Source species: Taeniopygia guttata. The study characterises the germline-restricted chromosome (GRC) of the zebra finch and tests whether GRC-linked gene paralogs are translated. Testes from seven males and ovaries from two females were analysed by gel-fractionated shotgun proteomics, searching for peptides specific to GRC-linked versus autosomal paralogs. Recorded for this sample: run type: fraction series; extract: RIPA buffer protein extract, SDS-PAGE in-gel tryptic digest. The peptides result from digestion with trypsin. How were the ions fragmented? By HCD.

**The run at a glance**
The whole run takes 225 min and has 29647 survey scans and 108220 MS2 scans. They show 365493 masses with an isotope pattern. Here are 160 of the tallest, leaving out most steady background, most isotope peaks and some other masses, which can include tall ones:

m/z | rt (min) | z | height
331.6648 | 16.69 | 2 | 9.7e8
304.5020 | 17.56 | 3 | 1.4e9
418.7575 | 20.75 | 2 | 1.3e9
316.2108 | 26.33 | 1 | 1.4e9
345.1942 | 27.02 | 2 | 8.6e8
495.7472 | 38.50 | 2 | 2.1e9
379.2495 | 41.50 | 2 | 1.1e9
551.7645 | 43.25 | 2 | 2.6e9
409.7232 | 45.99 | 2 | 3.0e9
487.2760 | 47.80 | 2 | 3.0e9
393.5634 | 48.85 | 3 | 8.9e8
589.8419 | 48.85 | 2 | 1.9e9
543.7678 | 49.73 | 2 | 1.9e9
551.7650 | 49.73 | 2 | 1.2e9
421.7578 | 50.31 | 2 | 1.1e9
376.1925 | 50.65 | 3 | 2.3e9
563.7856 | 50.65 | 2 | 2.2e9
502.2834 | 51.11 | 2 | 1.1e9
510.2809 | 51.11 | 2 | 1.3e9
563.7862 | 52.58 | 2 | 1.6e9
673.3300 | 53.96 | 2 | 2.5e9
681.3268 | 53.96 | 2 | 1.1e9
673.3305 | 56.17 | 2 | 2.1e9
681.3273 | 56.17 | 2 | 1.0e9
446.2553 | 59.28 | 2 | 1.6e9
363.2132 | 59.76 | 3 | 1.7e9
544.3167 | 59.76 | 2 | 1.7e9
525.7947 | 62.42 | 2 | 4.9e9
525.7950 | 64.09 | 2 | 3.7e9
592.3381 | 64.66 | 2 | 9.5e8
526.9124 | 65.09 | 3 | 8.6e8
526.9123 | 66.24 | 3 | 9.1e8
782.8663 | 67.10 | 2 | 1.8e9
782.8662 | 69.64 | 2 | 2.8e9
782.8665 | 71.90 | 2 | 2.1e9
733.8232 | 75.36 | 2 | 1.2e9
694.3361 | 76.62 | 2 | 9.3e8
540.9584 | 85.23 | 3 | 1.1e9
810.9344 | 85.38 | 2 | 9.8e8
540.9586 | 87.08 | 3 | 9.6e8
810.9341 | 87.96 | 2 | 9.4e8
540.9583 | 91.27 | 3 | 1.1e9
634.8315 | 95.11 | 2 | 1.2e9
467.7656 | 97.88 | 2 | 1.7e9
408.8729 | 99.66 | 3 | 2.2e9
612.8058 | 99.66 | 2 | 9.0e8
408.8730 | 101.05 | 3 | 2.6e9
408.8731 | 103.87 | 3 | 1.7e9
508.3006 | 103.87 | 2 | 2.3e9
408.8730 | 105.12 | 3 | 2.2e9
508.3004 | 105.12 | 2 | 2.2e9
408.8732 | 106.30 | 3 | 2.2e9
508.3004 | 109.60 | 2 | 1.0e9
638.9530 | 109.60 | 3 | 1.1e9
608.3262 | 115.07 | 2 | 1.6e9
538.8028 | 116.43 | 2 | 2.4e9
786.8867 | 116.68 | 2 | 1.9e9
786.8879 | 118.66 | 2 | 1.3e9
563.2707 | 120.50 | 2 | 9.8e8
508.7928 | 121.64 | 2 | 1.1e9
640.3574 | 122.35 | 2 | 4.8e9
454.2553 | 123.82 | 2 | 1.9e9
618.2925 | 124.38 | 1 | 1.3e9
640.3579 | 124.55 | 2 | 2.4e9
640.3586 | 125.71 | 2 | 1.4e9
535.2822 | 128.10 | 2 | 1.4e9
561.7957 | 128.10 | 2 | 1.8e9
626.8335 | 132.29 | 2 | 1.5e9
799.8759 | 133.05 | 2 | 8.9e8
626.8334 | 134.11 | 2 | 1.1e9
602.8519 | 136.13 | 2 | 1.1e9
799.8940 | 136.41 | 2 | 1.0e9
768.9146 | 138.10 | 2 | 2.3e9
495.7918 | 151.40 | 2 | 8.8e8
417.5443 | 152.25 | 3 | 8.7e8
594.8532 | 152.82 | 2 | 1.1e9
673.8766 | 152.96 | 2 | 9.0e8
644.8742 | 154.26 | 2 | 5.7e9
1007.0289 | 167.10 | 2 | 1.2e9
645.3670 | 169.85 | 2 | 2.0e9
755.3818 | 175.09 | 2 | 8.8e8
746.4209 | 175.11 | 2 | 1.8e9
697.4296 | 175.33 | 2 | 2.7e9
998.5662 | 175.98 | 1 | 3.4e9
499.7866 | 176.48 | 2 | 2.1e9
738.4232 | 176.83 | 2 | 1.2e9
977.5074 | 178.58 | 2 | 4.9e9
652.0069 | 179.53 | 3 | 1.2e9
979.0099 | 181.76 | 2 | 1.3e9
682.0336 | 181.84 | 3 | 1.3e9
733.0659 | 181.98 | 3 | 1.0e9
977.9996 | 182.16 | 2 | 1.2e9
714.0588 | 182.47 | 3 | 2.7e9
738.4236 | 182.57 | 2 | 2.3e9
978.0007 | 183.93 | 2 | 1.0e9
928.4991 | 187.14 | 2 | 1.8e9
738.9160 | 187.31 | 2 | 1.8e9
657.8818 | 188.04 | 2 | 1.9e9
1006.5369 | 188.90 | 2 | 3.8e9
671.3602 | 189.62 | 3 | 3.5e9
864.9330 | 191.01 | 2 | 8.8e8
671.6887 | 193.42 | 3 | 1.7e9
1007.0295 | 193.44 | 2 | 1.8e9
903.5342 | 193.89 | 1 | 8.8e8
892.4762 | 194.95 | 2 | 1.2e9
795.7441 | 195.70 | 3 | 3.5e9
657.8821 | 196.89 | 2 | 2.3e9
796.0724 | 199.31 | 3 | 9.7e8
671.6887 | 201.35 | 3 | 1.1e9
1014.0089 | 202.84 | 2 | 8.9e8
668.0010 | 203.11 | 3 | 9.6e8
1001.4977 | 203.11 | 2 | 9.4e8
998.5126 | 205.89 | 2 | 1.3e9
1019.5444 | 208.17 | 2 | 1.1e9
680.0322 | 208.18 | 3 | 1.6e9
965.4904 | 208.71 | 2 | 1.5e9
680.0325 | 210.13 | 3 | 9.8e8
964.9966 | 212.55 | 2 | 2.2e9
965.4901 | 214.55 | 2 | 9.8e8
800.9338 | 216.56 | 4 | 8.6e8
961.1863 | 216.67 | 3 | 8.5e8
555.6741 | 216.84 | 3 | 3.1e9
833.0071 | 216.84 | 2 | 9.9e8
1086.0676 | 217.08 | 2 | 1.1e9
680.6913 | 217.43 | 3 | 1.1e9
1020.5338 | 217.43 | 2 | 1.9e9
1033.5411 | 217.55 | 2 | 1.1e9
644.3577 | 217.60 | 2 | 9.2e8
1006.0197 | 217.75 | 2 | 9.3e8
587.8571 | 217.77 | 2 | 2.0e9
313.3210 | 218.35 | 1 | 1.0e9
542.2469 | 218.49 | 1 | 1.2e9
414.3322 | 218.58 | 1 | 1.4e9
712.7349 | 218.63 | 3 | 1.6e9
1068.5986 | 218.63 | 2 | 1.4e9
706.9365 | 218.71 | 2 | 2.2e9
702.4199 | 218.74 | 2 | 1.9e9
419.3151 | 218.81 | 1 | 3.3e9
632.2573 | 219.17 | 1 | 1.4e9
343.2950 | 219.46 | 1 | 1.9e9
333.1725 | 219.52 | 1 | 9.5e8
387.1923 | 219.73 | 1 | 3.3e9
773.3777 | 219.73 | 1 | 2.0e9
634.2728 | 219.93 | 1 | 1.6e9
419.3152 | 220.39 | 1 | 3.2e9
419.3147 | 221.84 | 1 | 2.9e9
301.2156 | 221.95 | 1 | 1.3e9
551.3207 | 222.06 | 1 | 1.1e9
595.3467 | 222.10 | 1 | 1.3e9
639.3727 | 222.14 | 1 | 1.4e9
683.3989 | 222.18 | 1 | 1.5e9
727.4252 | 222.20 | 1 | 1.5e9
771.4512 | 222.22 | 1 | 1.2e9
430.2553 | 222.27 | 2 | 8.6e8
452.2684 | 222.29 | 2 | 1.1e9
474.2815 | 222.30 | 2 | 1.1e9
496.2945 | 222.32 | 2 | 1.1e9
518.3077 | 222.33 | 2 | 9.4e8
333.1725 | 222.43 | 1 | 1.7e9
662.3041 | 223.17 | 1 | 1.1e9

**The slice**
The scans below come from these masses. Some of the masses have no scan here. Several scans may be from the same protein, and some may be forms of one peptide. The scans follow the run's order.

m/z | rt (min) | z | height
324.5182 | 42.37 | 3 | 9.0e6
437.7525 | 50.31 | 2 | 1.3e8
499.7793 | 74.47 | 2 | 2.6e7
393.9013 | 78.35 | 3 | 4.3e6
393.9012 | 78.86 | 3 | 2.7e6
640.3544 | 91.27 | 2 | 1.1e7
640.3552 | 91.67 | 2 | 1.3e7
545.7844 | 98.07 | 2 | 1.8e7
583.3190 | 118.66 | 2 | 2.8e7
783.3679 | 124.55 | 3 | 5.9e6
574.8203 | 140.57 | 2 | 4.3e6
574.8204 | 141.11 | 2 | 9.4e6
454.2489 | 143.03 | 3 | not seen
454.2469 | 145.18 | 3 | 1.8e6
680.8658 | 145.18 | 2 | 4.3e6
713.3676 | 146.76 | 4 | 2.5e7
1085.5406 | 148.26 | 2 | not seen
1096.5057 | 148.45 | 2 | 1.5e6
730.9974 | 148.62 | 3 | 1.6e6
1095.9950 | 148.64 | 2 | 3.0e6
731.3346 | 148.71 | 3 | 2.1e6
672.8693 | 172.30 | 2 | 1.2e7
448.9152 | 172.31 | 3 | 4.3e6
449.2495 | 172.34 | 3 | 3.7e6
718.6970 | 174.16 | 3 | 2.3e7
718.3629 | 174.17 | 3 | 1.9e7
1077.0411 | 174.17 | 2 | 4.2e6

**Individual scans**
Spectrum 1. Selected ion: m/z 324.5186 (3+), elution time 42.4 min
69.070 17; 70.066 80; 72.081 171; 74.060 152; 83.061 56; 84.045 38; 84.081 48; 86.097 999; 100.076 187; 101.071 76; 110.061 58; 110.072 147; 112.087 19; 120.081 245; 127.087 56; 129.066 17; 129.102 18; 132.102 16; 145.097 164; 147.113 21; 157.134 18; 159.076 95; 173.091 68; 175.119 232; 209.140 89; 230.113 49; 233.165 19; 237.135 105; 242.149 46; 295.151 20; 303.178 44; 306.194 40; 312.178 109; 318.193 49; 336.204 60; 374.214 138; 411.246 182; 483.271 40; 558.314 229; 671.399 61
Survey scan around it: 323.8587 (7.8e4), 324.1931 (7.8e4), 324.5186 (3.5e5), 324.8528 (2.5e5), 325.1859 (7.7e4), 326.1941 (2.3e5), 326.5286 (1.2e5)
Interpretation: ATGALFVHR (prob. 0.99)
Peaks accounted for:
72.081,imm. V
74.060,imm. T
86.097,imm. L/I
101.071,int GA-CO
110.072,imm. H
112.087,imm. R-NH3
120.081,imm. F
129.066,int GA
145.097,a2
159.076,int TG
173.091,b2
175.119,y1
209.140,int VH-CO
230.113,b3
237.135,int VH
242.149,int GAL
295.151,y2-NH3
312.178,y2
336.204,y5 2+
411.246,y3
558.314,y4
671.399,y5

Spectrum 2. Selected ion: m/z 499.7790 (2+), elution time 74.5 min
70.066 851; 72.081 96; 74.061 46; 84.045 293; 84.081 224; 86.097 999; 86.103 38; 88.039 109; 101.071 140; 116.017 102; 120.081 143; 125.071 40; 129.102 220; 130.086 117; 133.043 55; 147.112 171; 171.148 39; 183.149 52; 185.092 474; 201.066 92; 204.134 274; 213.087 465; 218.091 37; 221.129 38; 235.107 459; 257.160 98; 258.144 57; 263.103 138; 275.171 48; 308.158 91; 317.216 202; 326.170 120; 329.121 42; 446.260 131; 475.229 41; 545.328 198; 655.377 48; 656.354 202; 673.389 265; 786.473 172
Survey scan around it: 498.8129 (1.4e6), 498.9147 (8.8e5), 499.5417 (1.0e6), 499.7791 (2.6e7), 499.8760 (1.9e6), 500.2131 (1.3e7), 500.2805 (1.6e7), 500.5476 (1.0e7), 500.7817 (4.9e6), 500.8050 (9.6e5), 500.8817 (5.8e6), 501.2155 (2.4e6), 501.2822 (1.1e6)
Interpretation: DPLQVELGK (prob. 0.99)
Peaks accounted for:
70.066,imm. P
72.081,imm. V
84.045,imm. E-H2O
84.081,imm. K-NH3
86.097,imm. L/I
88.039,a1
101.071,imm. Q
129.102,y1-H2O
130.086,y1-NH3
147.112,y1
185.092,a2
204.134,y2
213.087,b2
308.158,b3-H2O
317.216,y3
326.170,b3
446.260,y4
545.328,y5
655.377,y6-H2O
656.354,y6-NH3
673.389,y6
786.473,y7

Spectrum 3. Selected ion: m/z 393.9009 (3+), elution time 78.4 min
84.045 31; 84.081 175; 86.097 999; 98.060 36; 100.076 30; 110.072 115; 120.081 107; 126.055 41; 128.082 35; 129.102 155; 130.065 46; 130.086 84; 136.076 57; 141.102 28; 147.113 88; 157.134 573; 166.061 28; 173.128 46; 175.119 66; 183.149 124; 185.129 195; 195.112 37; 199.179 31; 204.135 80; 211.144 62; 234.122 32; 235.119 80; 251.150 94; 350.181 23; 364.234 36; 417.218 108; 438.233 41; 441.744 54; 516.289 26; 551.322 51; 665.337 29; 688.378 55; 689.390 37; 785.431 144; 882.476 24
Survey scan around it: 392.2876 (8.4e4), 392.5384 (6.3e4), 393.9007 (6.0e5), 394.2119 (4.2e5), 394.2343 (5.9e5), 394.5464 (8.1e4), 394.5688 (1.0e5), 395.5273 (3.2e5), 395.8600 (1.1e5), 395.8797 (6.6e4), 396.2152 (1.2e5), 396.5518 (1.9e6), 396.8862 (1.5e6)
Interpretation: AIIPPHLAYGK (prob. 0.99)
Peaks accounted for:
84.081,imm. K-NH3
86.097,imm. L/I
110.072,imm. H
129.102,y1-H2O
130.086,y1-NH3
136.076,imm. Y
147.113,y1
157.134,a2
183.149,int IP-CO
185.129,b2
195.112,int PP
204.135,y2
211.144,int IP
235.119,int PH
251.150,int HL
438.233,y4
441.744,y8 2+
516.289,int PPHLA
551.322,y5
688.378,y6
785.431,y7
882.476,y8

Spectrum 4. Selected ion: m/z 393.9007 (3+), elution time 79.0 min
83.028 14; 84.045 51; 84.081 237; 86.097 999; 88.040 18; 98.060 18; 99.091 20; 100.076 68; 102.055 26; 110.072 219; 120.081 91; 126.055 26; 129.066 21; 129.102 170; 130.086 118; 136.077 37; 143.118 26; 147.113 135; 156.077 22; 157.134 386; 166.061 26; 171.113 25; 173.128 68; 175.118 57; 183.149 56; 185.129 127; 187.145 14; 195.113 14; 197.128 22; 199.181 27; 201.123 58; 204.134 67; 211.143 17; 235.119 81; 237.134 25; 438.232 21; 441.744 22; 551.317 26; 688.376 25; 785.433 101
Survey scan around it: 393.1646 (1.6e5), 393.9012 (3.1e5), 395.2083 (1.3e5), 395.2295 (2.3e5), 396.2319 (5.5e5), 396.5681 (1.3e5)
Same precursor as scan 3. The peaks in common include scan 3's b2, y1, y2, y4, y5, y6, y7 and y8 2+.
Interpretation: AIIPPHLAYGK (prob. 0.99)
Peaks accounted for:
84.081,imm. K-NH3
86.097,imm. L/I
110.072,imm. H
129.102,y1-H2O
130.086,y1-NH3
136.077,imm. Y
147.113,y1
157.134,a2
183.149,int IP-CO
185.129,b2
195.113,int PP
204.134,y2
211.143,int IP
235.119,int PH
438.232,y4
441.744,y8 2+
551.317,y5
688.376,y6
785.433,y7

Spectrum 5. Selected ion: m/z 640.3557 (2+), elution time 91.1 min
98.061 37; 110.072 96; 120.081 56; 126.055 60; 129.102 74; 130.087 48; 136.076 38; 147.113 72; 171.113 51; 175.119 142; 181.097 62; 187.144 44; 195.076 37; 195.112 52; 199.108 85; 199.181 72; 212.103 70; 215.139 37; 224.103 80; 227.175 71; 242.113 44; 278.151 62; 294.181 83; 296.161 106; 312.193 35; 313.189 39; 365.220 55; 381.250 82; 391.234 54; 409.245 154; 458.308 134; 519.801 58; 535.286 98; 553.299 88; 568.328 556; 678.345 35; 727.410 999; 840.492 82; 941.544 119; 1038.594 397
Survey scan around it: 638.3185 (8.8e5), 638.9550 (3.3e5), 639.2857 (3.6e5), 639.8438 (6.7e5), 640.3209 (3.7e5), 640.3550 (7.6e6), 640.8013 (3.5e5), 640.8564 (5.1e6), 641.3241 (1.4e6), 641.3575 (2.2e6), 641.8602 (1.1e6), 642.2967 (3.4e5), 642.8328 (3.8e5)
Interpretation: GSPPTIPGDAVLR (prob. 0.99)
Peaks accounted for:
171.113,int AV
175.119,y1
181.097,int PT-H2O
187.144,int TI-CO
195.112,int PP
199.108,int PT
215.139,int TI
224.103,b3-H2O
242.113,b3
278.151,int PPT-H2O
294.181,int PTI-H2O
296.161,int PPT
312.193,int PTI
409.245,int PPTI
458.308,y4
519.801,y10 2+
535.286,b6-H2O
553.299,b6
568.328,y11 2+
727.410,y7
840.492,y8
941.544,y9
1038.594,y10

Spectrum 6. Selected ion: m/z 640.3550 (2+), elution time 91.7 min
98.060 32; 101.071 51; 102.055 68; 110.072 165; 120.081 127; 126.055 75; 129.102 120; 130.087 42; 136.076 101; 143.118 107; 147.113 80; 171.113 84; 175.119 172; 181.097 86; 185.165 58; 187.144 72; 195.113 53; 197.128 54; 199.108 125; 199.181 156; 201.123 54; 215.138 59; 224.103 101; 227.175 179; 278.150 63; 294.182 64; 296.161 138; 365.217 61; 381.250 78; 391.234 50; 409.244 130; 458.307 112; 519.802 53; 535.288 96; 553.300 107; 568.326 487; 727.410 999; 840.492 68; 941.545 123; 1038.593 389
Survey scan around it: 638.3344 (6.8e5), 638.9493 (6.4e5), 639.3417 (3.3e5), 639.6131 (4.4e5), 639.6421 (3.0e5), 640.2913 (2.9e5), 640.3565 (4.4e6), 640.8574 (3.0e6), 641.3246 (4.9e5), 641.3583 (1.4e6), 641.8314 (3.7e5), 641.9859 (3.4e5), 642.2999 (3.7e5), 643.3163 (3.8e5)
Same precursor as scan 5. Recurring here: scan 5's y1, y4, y7, y8, y9, y10, y10 2+ and y11 2+.
Interpretation: GSPPTIPGDAVLR (prob. 0.99)
Peaks accounted for:
143.118,int AV-CO
171.113,int AV
175.119,y1
181.097,int PT-H2O
187.144,int TI-CO
195.113,int PP
197.128,int TI-H2O
199.108,int PT
215.138,int TI
224.103,b3-H2O
278.150,int PPT-H2O
296.161,int PPT
409.244,int PPTI
458.307,y4
519.802,y10 2+
535.288,b6-H2O
553.300,b6
568.326,y11 2+
727.410,y7
840.492,y8
941.545,y9
1038.593,y10

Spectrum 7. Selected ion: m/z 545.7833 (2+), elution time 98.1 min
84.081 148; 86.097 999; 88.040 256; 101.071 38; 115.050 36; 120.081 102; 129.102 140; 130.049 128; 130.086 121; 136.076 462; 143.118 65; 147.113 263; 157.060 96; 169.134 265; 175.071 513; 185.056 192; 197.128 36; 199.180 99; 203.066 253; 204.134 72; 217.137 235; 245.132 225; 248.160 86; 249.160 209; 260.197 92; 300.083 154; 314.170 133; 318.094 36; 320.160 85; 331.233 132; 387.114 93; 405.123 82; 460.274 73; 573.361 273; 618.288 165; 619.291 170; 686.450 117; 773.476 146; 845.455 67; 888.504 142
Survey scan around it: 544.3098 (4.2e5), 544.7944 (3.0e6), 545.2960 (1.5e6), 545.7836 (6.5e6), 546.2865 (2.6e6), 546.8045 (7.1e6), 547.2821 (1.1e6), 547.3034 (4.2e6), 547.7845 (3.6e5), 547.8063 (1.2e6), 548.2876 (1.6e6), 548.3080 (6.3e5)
Interpretation: DSDSILEAIK (prob. 0.99)
Peaks accounted for:
84.081,imm. K-NH3
86.097,imm. L/I
88.040,a1
129.102,y1-H2O
130.086,y1-NH3
147.113,y1
175.071,a2
185.056,b2-H2O
203.066,b2
260.197,y2
300.083,b3-H2O
314.170,int LEA
318.094,b3
331.233,y3
387.114,b4-H2O
405.123,b4
460.274,y4
573.361,y5
686.450,y6
773.476,y7
888.504,y8

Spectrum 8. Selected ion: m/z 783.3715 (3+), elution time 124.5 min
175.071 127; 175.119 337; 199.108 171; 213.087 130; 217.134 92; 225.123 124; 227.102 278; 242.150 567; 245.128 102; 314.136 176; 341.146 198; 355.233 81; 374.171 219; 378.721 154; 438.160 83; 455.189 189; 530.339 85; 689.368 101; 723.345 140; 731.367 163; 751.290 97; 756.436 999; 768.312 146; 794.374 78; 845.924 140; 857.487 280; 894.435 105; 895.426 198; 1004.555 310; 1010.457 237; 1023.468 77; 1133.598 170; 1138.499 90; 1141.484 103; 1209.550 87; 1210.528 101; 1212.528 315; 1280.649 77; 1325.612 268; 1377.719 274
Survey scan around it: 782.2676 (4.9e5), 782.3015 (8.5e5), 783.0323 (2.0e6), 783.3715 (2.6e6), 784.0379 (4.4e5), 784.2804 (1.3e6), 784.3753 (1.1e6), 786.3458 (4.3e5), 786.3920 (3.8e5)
Interpretation: DSPENNPDTPFEFTPENLKR via the M+1 peak (prob. 0.85) / something else (prob. 0.15)
Peaks accounted for:
175.071,a2
175.119,y1
199.108,int TP
213.087,int PD
217.134,int PF-CO
227.102,int PE
245.128,int PF
314.136,int SPE
341.146,int PEN
374.171,int PFE
378.721,y6 2+
455.189,int PENN
530.339,y4
689.368,y11 2+
731.367,y12-NH3 2+
756.436,y6
845.924,y14 2+
857.487,y7
894.435,y15-NH3 2+
1004.555,y8
1133.598,y9
1280.649,y10
1377.719,y11

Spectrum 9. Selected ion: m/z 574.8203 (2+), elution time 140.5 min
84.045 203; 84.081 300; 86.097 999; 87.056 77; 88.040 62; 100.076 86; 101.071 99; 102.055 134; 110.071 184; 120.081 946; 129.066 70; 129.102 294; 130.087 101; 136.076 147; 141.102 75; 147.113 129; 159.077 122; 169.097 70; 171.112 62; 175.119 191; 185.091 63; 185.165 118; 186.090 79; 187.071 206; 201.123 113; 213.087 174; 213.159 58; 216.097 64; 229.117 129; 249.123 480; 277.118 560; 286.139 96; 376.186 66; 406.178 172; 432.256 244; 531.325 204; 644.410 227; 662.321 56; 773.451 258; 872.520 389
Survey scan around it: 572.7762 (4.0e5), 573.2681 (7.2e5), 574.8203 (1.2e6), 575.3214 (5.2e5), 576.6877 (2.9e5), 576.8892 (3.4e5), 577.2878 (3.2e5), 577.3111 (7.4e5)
Interpretation: FEVELVGLSR (prob. 0.99)
Peaks accounted for:
84.045,imm. E-H2O
86.097,imm. L/I
102.055,imm. E
120.081,imm. F
171.112,int GL
175.119,y1
185.165,int LV-CO
201.123,int LS
213.159,int LV
229.117,int EV
249.123,a2
277.118,b2
376.186,b3
432.256,y4
531.325,y5
644.410,y6
773.451,y7
872.520,y8

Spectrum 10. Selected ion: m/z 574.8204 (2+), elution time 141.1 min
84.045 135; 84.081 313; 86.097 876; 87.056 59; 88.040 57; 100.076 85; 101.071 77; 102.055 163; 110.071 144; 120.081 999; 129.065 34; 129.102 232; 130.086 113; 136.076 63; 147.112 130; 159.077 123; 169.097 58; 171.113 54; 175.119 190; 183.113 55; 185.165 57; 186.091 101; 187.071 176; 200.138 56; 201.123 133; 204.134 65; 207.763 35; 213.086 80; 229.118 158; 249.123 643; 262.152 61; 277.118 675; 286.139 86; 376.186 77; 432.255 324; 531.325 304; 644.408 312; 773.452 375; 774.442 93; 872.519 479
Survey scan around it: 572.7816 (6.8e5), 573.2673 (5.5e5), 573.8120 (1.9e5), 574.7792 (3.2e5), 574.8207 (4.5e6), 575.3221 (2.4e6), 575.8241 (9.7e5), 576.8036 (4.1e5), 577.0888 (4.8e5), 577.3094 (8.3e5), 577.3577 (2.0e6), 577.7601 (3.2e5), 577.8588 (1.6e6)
Same precursor as scan 9. Recurring here: scan 9's b2, b3, y1, y4, y5, y6, y7 and y8.
Interpretation: FEVELVGLSR (prob. 0.99)
Peaks accounted for:
84.045,imm. E-H2O
86.097,imm. L/I
102.055,imm. E
120.081,imm. F
171.113,int GL
175.119,y1
183.113,int LS-H2O
201.123,int LS
229.118,int EV
249.123,a2
262.152,y2
277.118,b2
376.186,b3
432.255,y4
531.325,y5
644.408,y6
773.452,y7
872.519,y8

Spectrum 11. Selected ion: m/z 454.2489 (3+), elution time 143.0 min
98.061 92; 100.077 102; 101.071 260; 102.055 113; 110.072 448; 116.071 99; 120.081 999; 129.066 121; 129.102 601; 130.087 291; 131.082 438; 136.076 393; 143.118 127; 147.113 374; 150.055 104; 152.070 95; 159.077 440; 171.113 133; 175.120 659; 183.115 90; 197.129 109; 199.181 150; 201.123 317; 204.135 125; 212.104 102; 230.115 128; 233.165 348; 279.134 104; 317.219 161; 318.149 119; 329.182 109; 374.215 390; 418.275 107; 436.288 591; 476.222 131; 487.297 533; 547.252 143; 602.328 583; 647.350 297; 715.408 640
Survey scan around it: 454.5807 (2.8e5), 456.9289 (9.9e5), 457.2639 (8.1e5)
Interpretation: SAAVM(+15.99)AVLDLAQR (prob. 0.99)
Peaks accounted for:
101.071,imm. Q
131.082,a2
159.077,b2
175.120,y1
212.104,b3-H2O
230.115,b3
318.149,int AVM(+15.99)
329.182,b4
374.215,y3
476.222,b5
487.297,y4
547.252,b6
602.328,y5
715.408,y6

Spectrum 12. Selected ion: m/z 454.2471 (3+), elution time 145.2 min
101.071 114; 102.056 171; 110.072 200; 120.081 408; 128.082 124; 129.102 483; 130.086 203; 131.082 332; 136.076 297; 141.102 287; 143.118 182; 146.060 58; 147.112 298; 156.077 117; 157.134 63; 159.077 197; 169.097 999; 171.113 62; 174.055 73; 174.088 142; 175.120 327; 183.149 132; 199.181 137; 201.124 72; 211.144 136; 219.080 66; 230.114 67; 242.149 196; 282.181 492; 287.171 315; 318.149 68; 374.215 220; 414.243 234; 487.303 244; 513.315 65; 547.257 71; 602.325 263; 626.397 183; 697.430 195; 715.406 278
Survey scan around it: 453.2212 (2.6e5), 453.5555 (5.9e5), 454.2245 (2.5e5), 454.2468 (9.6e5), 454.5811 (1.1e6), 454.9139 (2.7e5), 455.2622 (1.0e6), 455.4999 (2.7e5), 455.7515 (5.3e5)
Same precursor as scan 11, but 2 min later. Recurring here: that scan's b2, b3, b6, y1, y3, y4, y5 and y6.
Interpretation: SAAVM(+15.99)AVLDLAQR (prob. 0.99)
Peaks accounted for:
101.071,imm. Q
131.082,a2
159.077,b2
175.120,y1
230.114,b3
242.149,int AAV
318.149,int AVM(+15.99)
374.215,y3
487.303,y4
547.257,b6
602.325,y5
715.406,y6

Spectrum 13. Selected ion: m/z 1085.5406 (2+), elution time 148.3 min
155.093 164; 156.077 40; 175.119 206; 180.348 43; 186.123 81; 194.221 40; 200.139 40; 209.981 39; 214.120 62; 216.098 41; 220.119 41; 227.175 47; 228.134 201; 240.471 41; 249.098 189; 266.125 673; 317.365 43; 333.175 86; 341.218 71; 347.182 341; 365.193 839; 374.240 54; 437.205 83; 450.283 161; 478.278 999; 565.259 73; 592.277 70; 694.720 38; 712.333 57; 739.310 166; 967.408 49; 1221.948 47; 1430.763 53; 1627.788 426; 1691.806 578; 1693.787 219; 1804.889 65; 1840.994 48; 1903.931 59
Interpretation: HQVIPGLEQSLLDM(+15.99)C(+57.02)VGEK via the M+1 peak (prob. 0.90)
Peaks accounted for:
200.139,int QV-CO
216.098,int QS
227.175,int LL
228.134,int QV
249.098,b2-NH3
266.125,b2
333.175,y3
341.218,int QVI
347.182,b3-H2O
365.193,b3
450.283,a4
478.278,b4
592.277,y5
739.310,y6
967.408,y8
1430.763,b13
1627.788,y15-CH4SO
1691.806,y15
1804.889,y16
1903.931,y17

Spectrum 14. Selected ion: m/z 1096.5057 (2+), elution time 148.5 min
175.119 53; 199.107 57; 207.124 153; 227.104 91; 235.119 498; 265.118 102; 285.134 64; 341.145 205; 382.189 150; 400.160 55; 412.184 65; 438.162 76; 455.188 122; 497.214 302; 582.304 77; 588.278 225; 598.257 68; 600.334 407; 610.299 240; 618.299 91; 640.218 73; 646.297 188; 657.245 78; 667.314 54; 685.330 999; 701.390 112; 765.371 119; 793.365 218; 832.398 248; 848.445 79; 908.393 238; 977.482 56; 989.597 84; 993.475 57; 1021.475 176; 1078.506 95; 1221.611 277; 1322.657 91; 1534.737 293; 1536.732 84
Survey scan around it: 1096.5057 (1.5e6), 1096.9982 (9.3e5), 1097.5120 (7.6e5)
Interpretation: DSPENNPDTPFEFTPENLK via the M+1 peak (prob. 0.90)
Peaks accounted for:
341.145,int PEN
455.188,int PENN
600.334,y5
640.218,b6-NH3
657.245,b6
848.445,y7
977.482,y8
1221.611,y10
1322.657,y11
1534.737,y13

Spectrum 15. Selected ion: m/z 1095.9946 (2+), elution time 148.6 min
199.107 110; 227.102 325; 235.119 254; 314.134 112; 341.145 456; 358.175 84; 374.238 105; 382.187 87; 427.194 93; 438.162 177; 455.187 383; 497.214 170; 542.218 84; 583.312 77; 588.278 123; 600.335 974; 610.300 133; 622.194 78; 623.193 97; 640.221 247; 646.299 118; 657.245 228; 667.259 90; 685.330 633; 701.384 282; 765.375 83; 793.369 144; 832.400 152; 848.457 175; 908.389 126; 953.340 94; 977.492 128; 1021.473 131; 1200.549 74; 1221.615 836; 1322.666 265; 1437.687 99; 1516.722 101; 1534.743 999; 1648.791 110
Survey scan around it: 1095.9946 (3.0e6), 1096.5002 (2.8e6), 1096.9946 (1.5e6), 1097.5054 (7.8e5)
Interpretation: DSPENNPDTPFEFTPENLK (prob. 0.99)
Peaks accounted for:
199.107,int TP
227.102,int PE
314.134,int SPE
341.145,int PEN
374.238,y3
455.187,int PENN
583.312,y5-NH3
600.335,y5
640.221,b6-NH3
657.245,b6
701.384,y6
848.457,y7
953.340,b9-NH3
977.492,y8
1221.615,y10
1322.666,y11
1437.687,y12
1516.722,y13-H2O
1534.743,y13
1648.791,y14

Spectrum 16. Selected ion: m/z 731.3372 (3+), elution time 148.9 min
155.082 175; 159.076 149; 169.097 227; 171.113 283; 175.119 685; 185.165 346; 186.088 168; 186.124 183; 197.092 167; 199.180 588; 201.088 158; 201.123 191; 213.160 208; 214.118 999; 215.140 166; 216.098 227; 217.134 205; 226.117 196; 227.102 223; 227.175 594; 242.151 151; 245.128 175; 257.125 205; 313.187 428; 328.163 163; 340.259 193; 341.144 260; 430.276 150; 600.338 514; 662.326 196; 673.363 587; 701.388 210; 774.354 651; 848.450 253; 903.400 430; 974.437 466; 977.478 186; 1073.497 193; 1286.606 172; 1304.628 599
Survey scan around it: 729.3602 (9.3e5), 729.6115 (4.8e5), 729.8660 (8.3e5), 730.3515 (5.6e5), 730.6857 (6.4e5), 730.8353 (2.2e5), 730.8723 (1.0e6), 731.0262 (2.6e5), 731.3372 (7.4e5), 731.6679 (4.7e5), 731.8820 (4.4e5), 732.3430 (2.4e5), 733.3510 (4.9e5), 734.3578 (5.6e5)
Interpretation: DSPENNPDTPFEFTPENLK via the M+1 peak (prob. 0.55) / something else (prob. 0.45)
Peaks accounted for:
600.338,y5
701.388,y6
848.450,y7
977.478,y8
1304.628,y11-H2O

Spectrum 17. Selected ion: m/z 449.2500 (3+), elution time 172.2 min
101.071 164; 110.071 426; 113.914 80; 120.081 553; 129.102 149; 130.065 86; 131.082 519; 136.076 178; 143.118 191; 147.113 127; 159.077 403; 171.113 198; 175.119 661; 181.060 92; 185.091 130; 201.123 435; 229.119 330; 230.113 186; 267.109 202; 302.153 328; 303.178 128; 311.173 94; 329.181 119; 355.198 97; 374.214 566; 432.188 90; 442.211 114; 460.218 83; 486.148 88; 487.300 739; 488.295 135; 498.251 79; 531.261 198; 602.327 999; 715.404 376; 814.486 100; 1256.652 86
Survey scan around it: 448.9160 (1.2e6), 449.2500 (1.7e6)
Interpretation: SAAVMAVLDLAQR via the M+1 peak (prob. 0.99)
Peaks accounted for:
101.071,imm. Q
131.082,a2
143.118,int AV-CO
159.077,b2
171.113,int AV
175.119,y1
201.123,int LD-CO
229.119,int LD
230.113,b3
302.153,int AVM
303.178,y2
311.173,b4-H2O
329.181,b4
374.214,y3
442.211,b5-H2O
460.218,b5
487.300,y4
531.261,b6
602.327,y5
715.404,y6
814.486,y7

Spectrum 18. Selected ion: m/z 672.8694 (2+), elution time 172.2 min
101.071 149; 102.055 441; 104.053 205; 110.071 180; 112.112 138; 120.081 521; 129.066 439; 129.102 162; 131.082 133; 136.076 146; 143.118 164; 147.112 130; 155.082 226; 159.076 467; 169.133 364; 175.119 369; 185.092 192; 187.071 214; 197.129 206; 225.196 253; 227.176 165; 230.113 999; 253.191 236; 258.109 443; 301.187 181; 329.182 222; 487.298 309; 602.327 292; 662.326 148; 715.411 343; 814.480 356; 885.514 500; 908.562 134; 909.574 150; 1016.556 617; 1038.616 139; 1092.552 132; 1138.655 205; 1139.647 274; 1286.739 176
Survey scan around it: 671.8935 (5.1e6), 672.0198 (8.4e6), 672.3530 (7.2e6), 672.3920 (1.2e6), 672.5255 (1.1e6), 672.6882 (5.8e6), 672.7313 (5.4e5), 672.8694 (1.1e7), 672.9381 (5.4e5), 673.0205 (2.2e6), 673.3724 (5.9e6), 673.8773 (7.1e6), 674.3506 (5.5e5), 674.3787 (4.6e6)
Compared with scan 12, the neutral mass is about 16.00 Da lighter. The peaks in common include scan 12's b2, b3, y1, y4, y5 and y6.
Interpretation: SAAVMAVLDLAQR (prob. 0.99)
Peaks accounted for:
101.071,imm. Q
104.053,imm. M
131.082,a2
159.076,b2
175.119,y1
230.113,b3
301.187,a4
329.182,b4
487.298,y4
602.327,y5
715.411,y6
814.480,y7
885.514,y8
1016.556,y9

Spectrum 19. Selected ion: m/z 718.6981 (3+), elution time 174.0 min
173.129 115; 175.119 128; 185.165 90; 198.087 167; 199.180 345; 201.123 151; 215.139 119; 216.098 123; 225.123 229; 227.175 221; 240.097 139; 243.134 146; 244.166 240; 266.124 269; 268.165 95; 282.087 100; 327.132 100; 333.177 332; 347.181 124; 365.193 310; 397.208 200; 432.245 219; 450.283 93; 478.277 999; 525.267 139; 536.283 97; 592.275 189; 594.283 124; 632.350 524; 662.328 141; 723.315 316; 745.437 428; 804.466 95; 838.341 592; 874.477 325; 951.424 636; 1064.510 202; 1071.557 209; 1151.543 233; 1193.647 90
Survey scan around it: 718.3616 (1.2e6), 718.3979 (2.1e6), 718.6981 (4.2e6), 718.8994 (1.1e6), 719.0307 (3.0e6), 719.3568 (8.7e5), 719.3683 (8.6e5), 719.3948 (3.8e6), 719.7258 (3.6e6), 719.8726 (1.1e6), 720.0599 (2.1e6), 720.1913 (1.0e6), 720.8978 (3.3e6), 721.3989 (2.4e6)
Interpretation: HQVIPGLEQSLLDMC(+57.02)VGEK via the M+1 peak (prob. 0.99)
Peaks accounted for:
173.129,int SL-CO
198.087,int QS-H2O
199.180,int LL-CO
201.123,int SL
215.139,int LE-CO
216.098,int QS
225.123,int LE-H2O
227.175,int LL
243.134,int LE
266.124,b2
268.165,int IPG
333.177,y3
347.181,b3-H2O
365.193,b3
397.208,int PGLE
432.245,y4
450.283,a4
478.277,b4
525.267,int PGLEQ
536.283,b10-H2O 2+
592.275,y5
632.350,b6
723.315,y6
745.437,b7
838.341,y7
874.477,b8
951.424,y8
1064.510,y9
1071.557,b10-H2O
1151.543,y10

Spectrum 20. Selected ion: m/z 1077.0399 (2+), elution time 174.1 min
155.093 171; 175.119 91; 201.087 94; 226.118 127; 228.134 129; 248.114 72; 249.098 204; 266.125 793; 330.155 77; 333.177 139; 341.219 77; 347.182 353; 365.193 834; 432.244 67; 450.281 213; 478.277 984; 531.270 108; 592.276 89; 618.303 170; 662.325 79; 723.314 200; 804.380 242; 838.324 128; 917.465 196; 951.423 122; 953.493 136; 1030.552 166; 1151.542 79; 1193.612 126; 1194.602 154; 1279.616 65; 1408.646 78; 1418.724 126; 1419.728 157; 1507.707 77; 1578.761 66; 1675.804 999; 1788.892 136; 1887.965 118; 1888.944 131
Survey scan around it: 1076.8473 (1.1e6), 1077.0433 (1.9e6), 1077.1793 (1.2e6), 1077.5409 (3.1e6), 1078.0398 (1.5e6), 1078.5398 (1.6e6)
Interpretation: HQVIPGLEQSLLDMC(+57.02)VGEK (prob. 0.99)
Peaks accounted for:
228.134,int QV
248.114,b2-H2O
249.098,b2-NH3
266.125,b2
333.177,y3
341.219,int QVI
347.182,b3-H2O
365.193,b3
432.244,y4
450.281,a4
478.277,b4
592.276,y5
723.314,y6
951.423,y8
1151.542,y10
1408.646,y12
1578.761,y14
1675.804,y15
1788.892,y16
1887.965,y17

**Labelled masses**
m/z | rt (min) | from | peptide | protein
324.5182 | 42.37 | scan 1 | ATGALFVHR | NDUFV2
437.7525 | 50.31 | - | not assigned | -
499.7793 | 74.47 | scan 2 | DPLQVELGK | FKBP11
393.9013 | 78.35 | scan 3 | AIIPPHLAYGK | FKBP11
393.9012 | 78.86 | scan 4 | AIIPPHLAYGK | FKBP11
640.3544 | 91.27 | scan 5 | GSPPTIPGDAVLR | FKBP11
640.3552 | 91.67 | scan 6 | GSPPTIPGDAVLR | FKBP11
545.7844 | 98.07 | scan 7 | DSDSILEAIK | NDUFV2
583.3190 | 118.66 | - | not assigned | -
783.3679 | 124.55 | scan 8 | DSPENNPDTPFEFTPENLKR via the M+1 peak | NDUFV2
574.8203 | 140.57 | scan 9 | FEVELVGLSR | FKBP11
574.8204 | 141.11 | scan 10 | FEVELVGLSR | FKBP11
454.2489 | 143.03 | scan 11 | SAAVM(+15.99)AVLDLAQR | NDUFV2
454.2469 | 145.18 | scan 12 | SAAVM(+15.99)AVLDLAQR | NDUFV2
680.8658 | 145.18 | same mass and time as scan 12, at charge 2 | SAAVM(+15.99)AVLDLAQR | NDUFV2
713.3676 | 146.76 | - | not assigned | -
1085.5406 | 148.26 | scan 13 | HQVIPGLEQSLLDM(+15.99)C(+57.02)VGEK via the M+1 peak | FKBP11
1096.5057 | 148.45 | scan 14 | DSPENNPDTPFEFTPENLK via the M+1 peak | NDUFV2
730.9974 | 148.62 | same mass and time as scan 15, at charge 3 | DSPENNPDTPFEFTPENLK | NDUFV2
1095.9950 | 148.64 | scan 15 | DSPENNPDTPFEFTPENLK | NDUFV2
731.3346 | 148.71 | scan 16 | DSPENNPDTPFEFTPENLK via the M+1 peak (uncertain) | NDUFV2, if the peptide is right
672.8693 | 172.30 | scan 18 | SAAVMAVLDLAQR | NDUFV2
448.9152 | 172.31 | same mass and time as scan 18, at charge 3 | SAAVMAVLDLAQR | NDUFV2
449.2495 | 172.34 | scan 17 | SAAVMAVLDLAQR via the M+1 peak | NDUFV2
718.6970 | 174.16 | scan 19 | HQVIPGLEQSLLDMC(+57.02)VGEK via the M+1 peak | FKBP11
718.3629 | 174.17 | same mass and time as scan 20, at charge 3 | HQVIPGLEQSLLDMC(+57.02)VGEK | FKBP11
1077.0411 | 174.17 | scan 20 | HQVIPGLEQSLLDMC(+57.02)VGEK | FKBP11

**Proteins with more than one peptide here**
- Scans 1, 7, 8, 11, 12, 14, 15, 17 and 18: 5 peptides of NADH dehydrogenase [ubiquinone] flavoprotein 2, mitochondrial (NDUFV2, B5G0Q5). These scans cover residues 29-57, 71-83 and 139-148 of its 244 residues. Scan 16 may belong here too.
- Scans 2, 3, 4, 5, 6, 9, 10, 13, 19 and 20: 5 peptides of peptidylprolyl isomerase (FKBP11, A0A674GQD8). These scans cover residues 129-156, 159-169 and 171-193 of its 249 residues.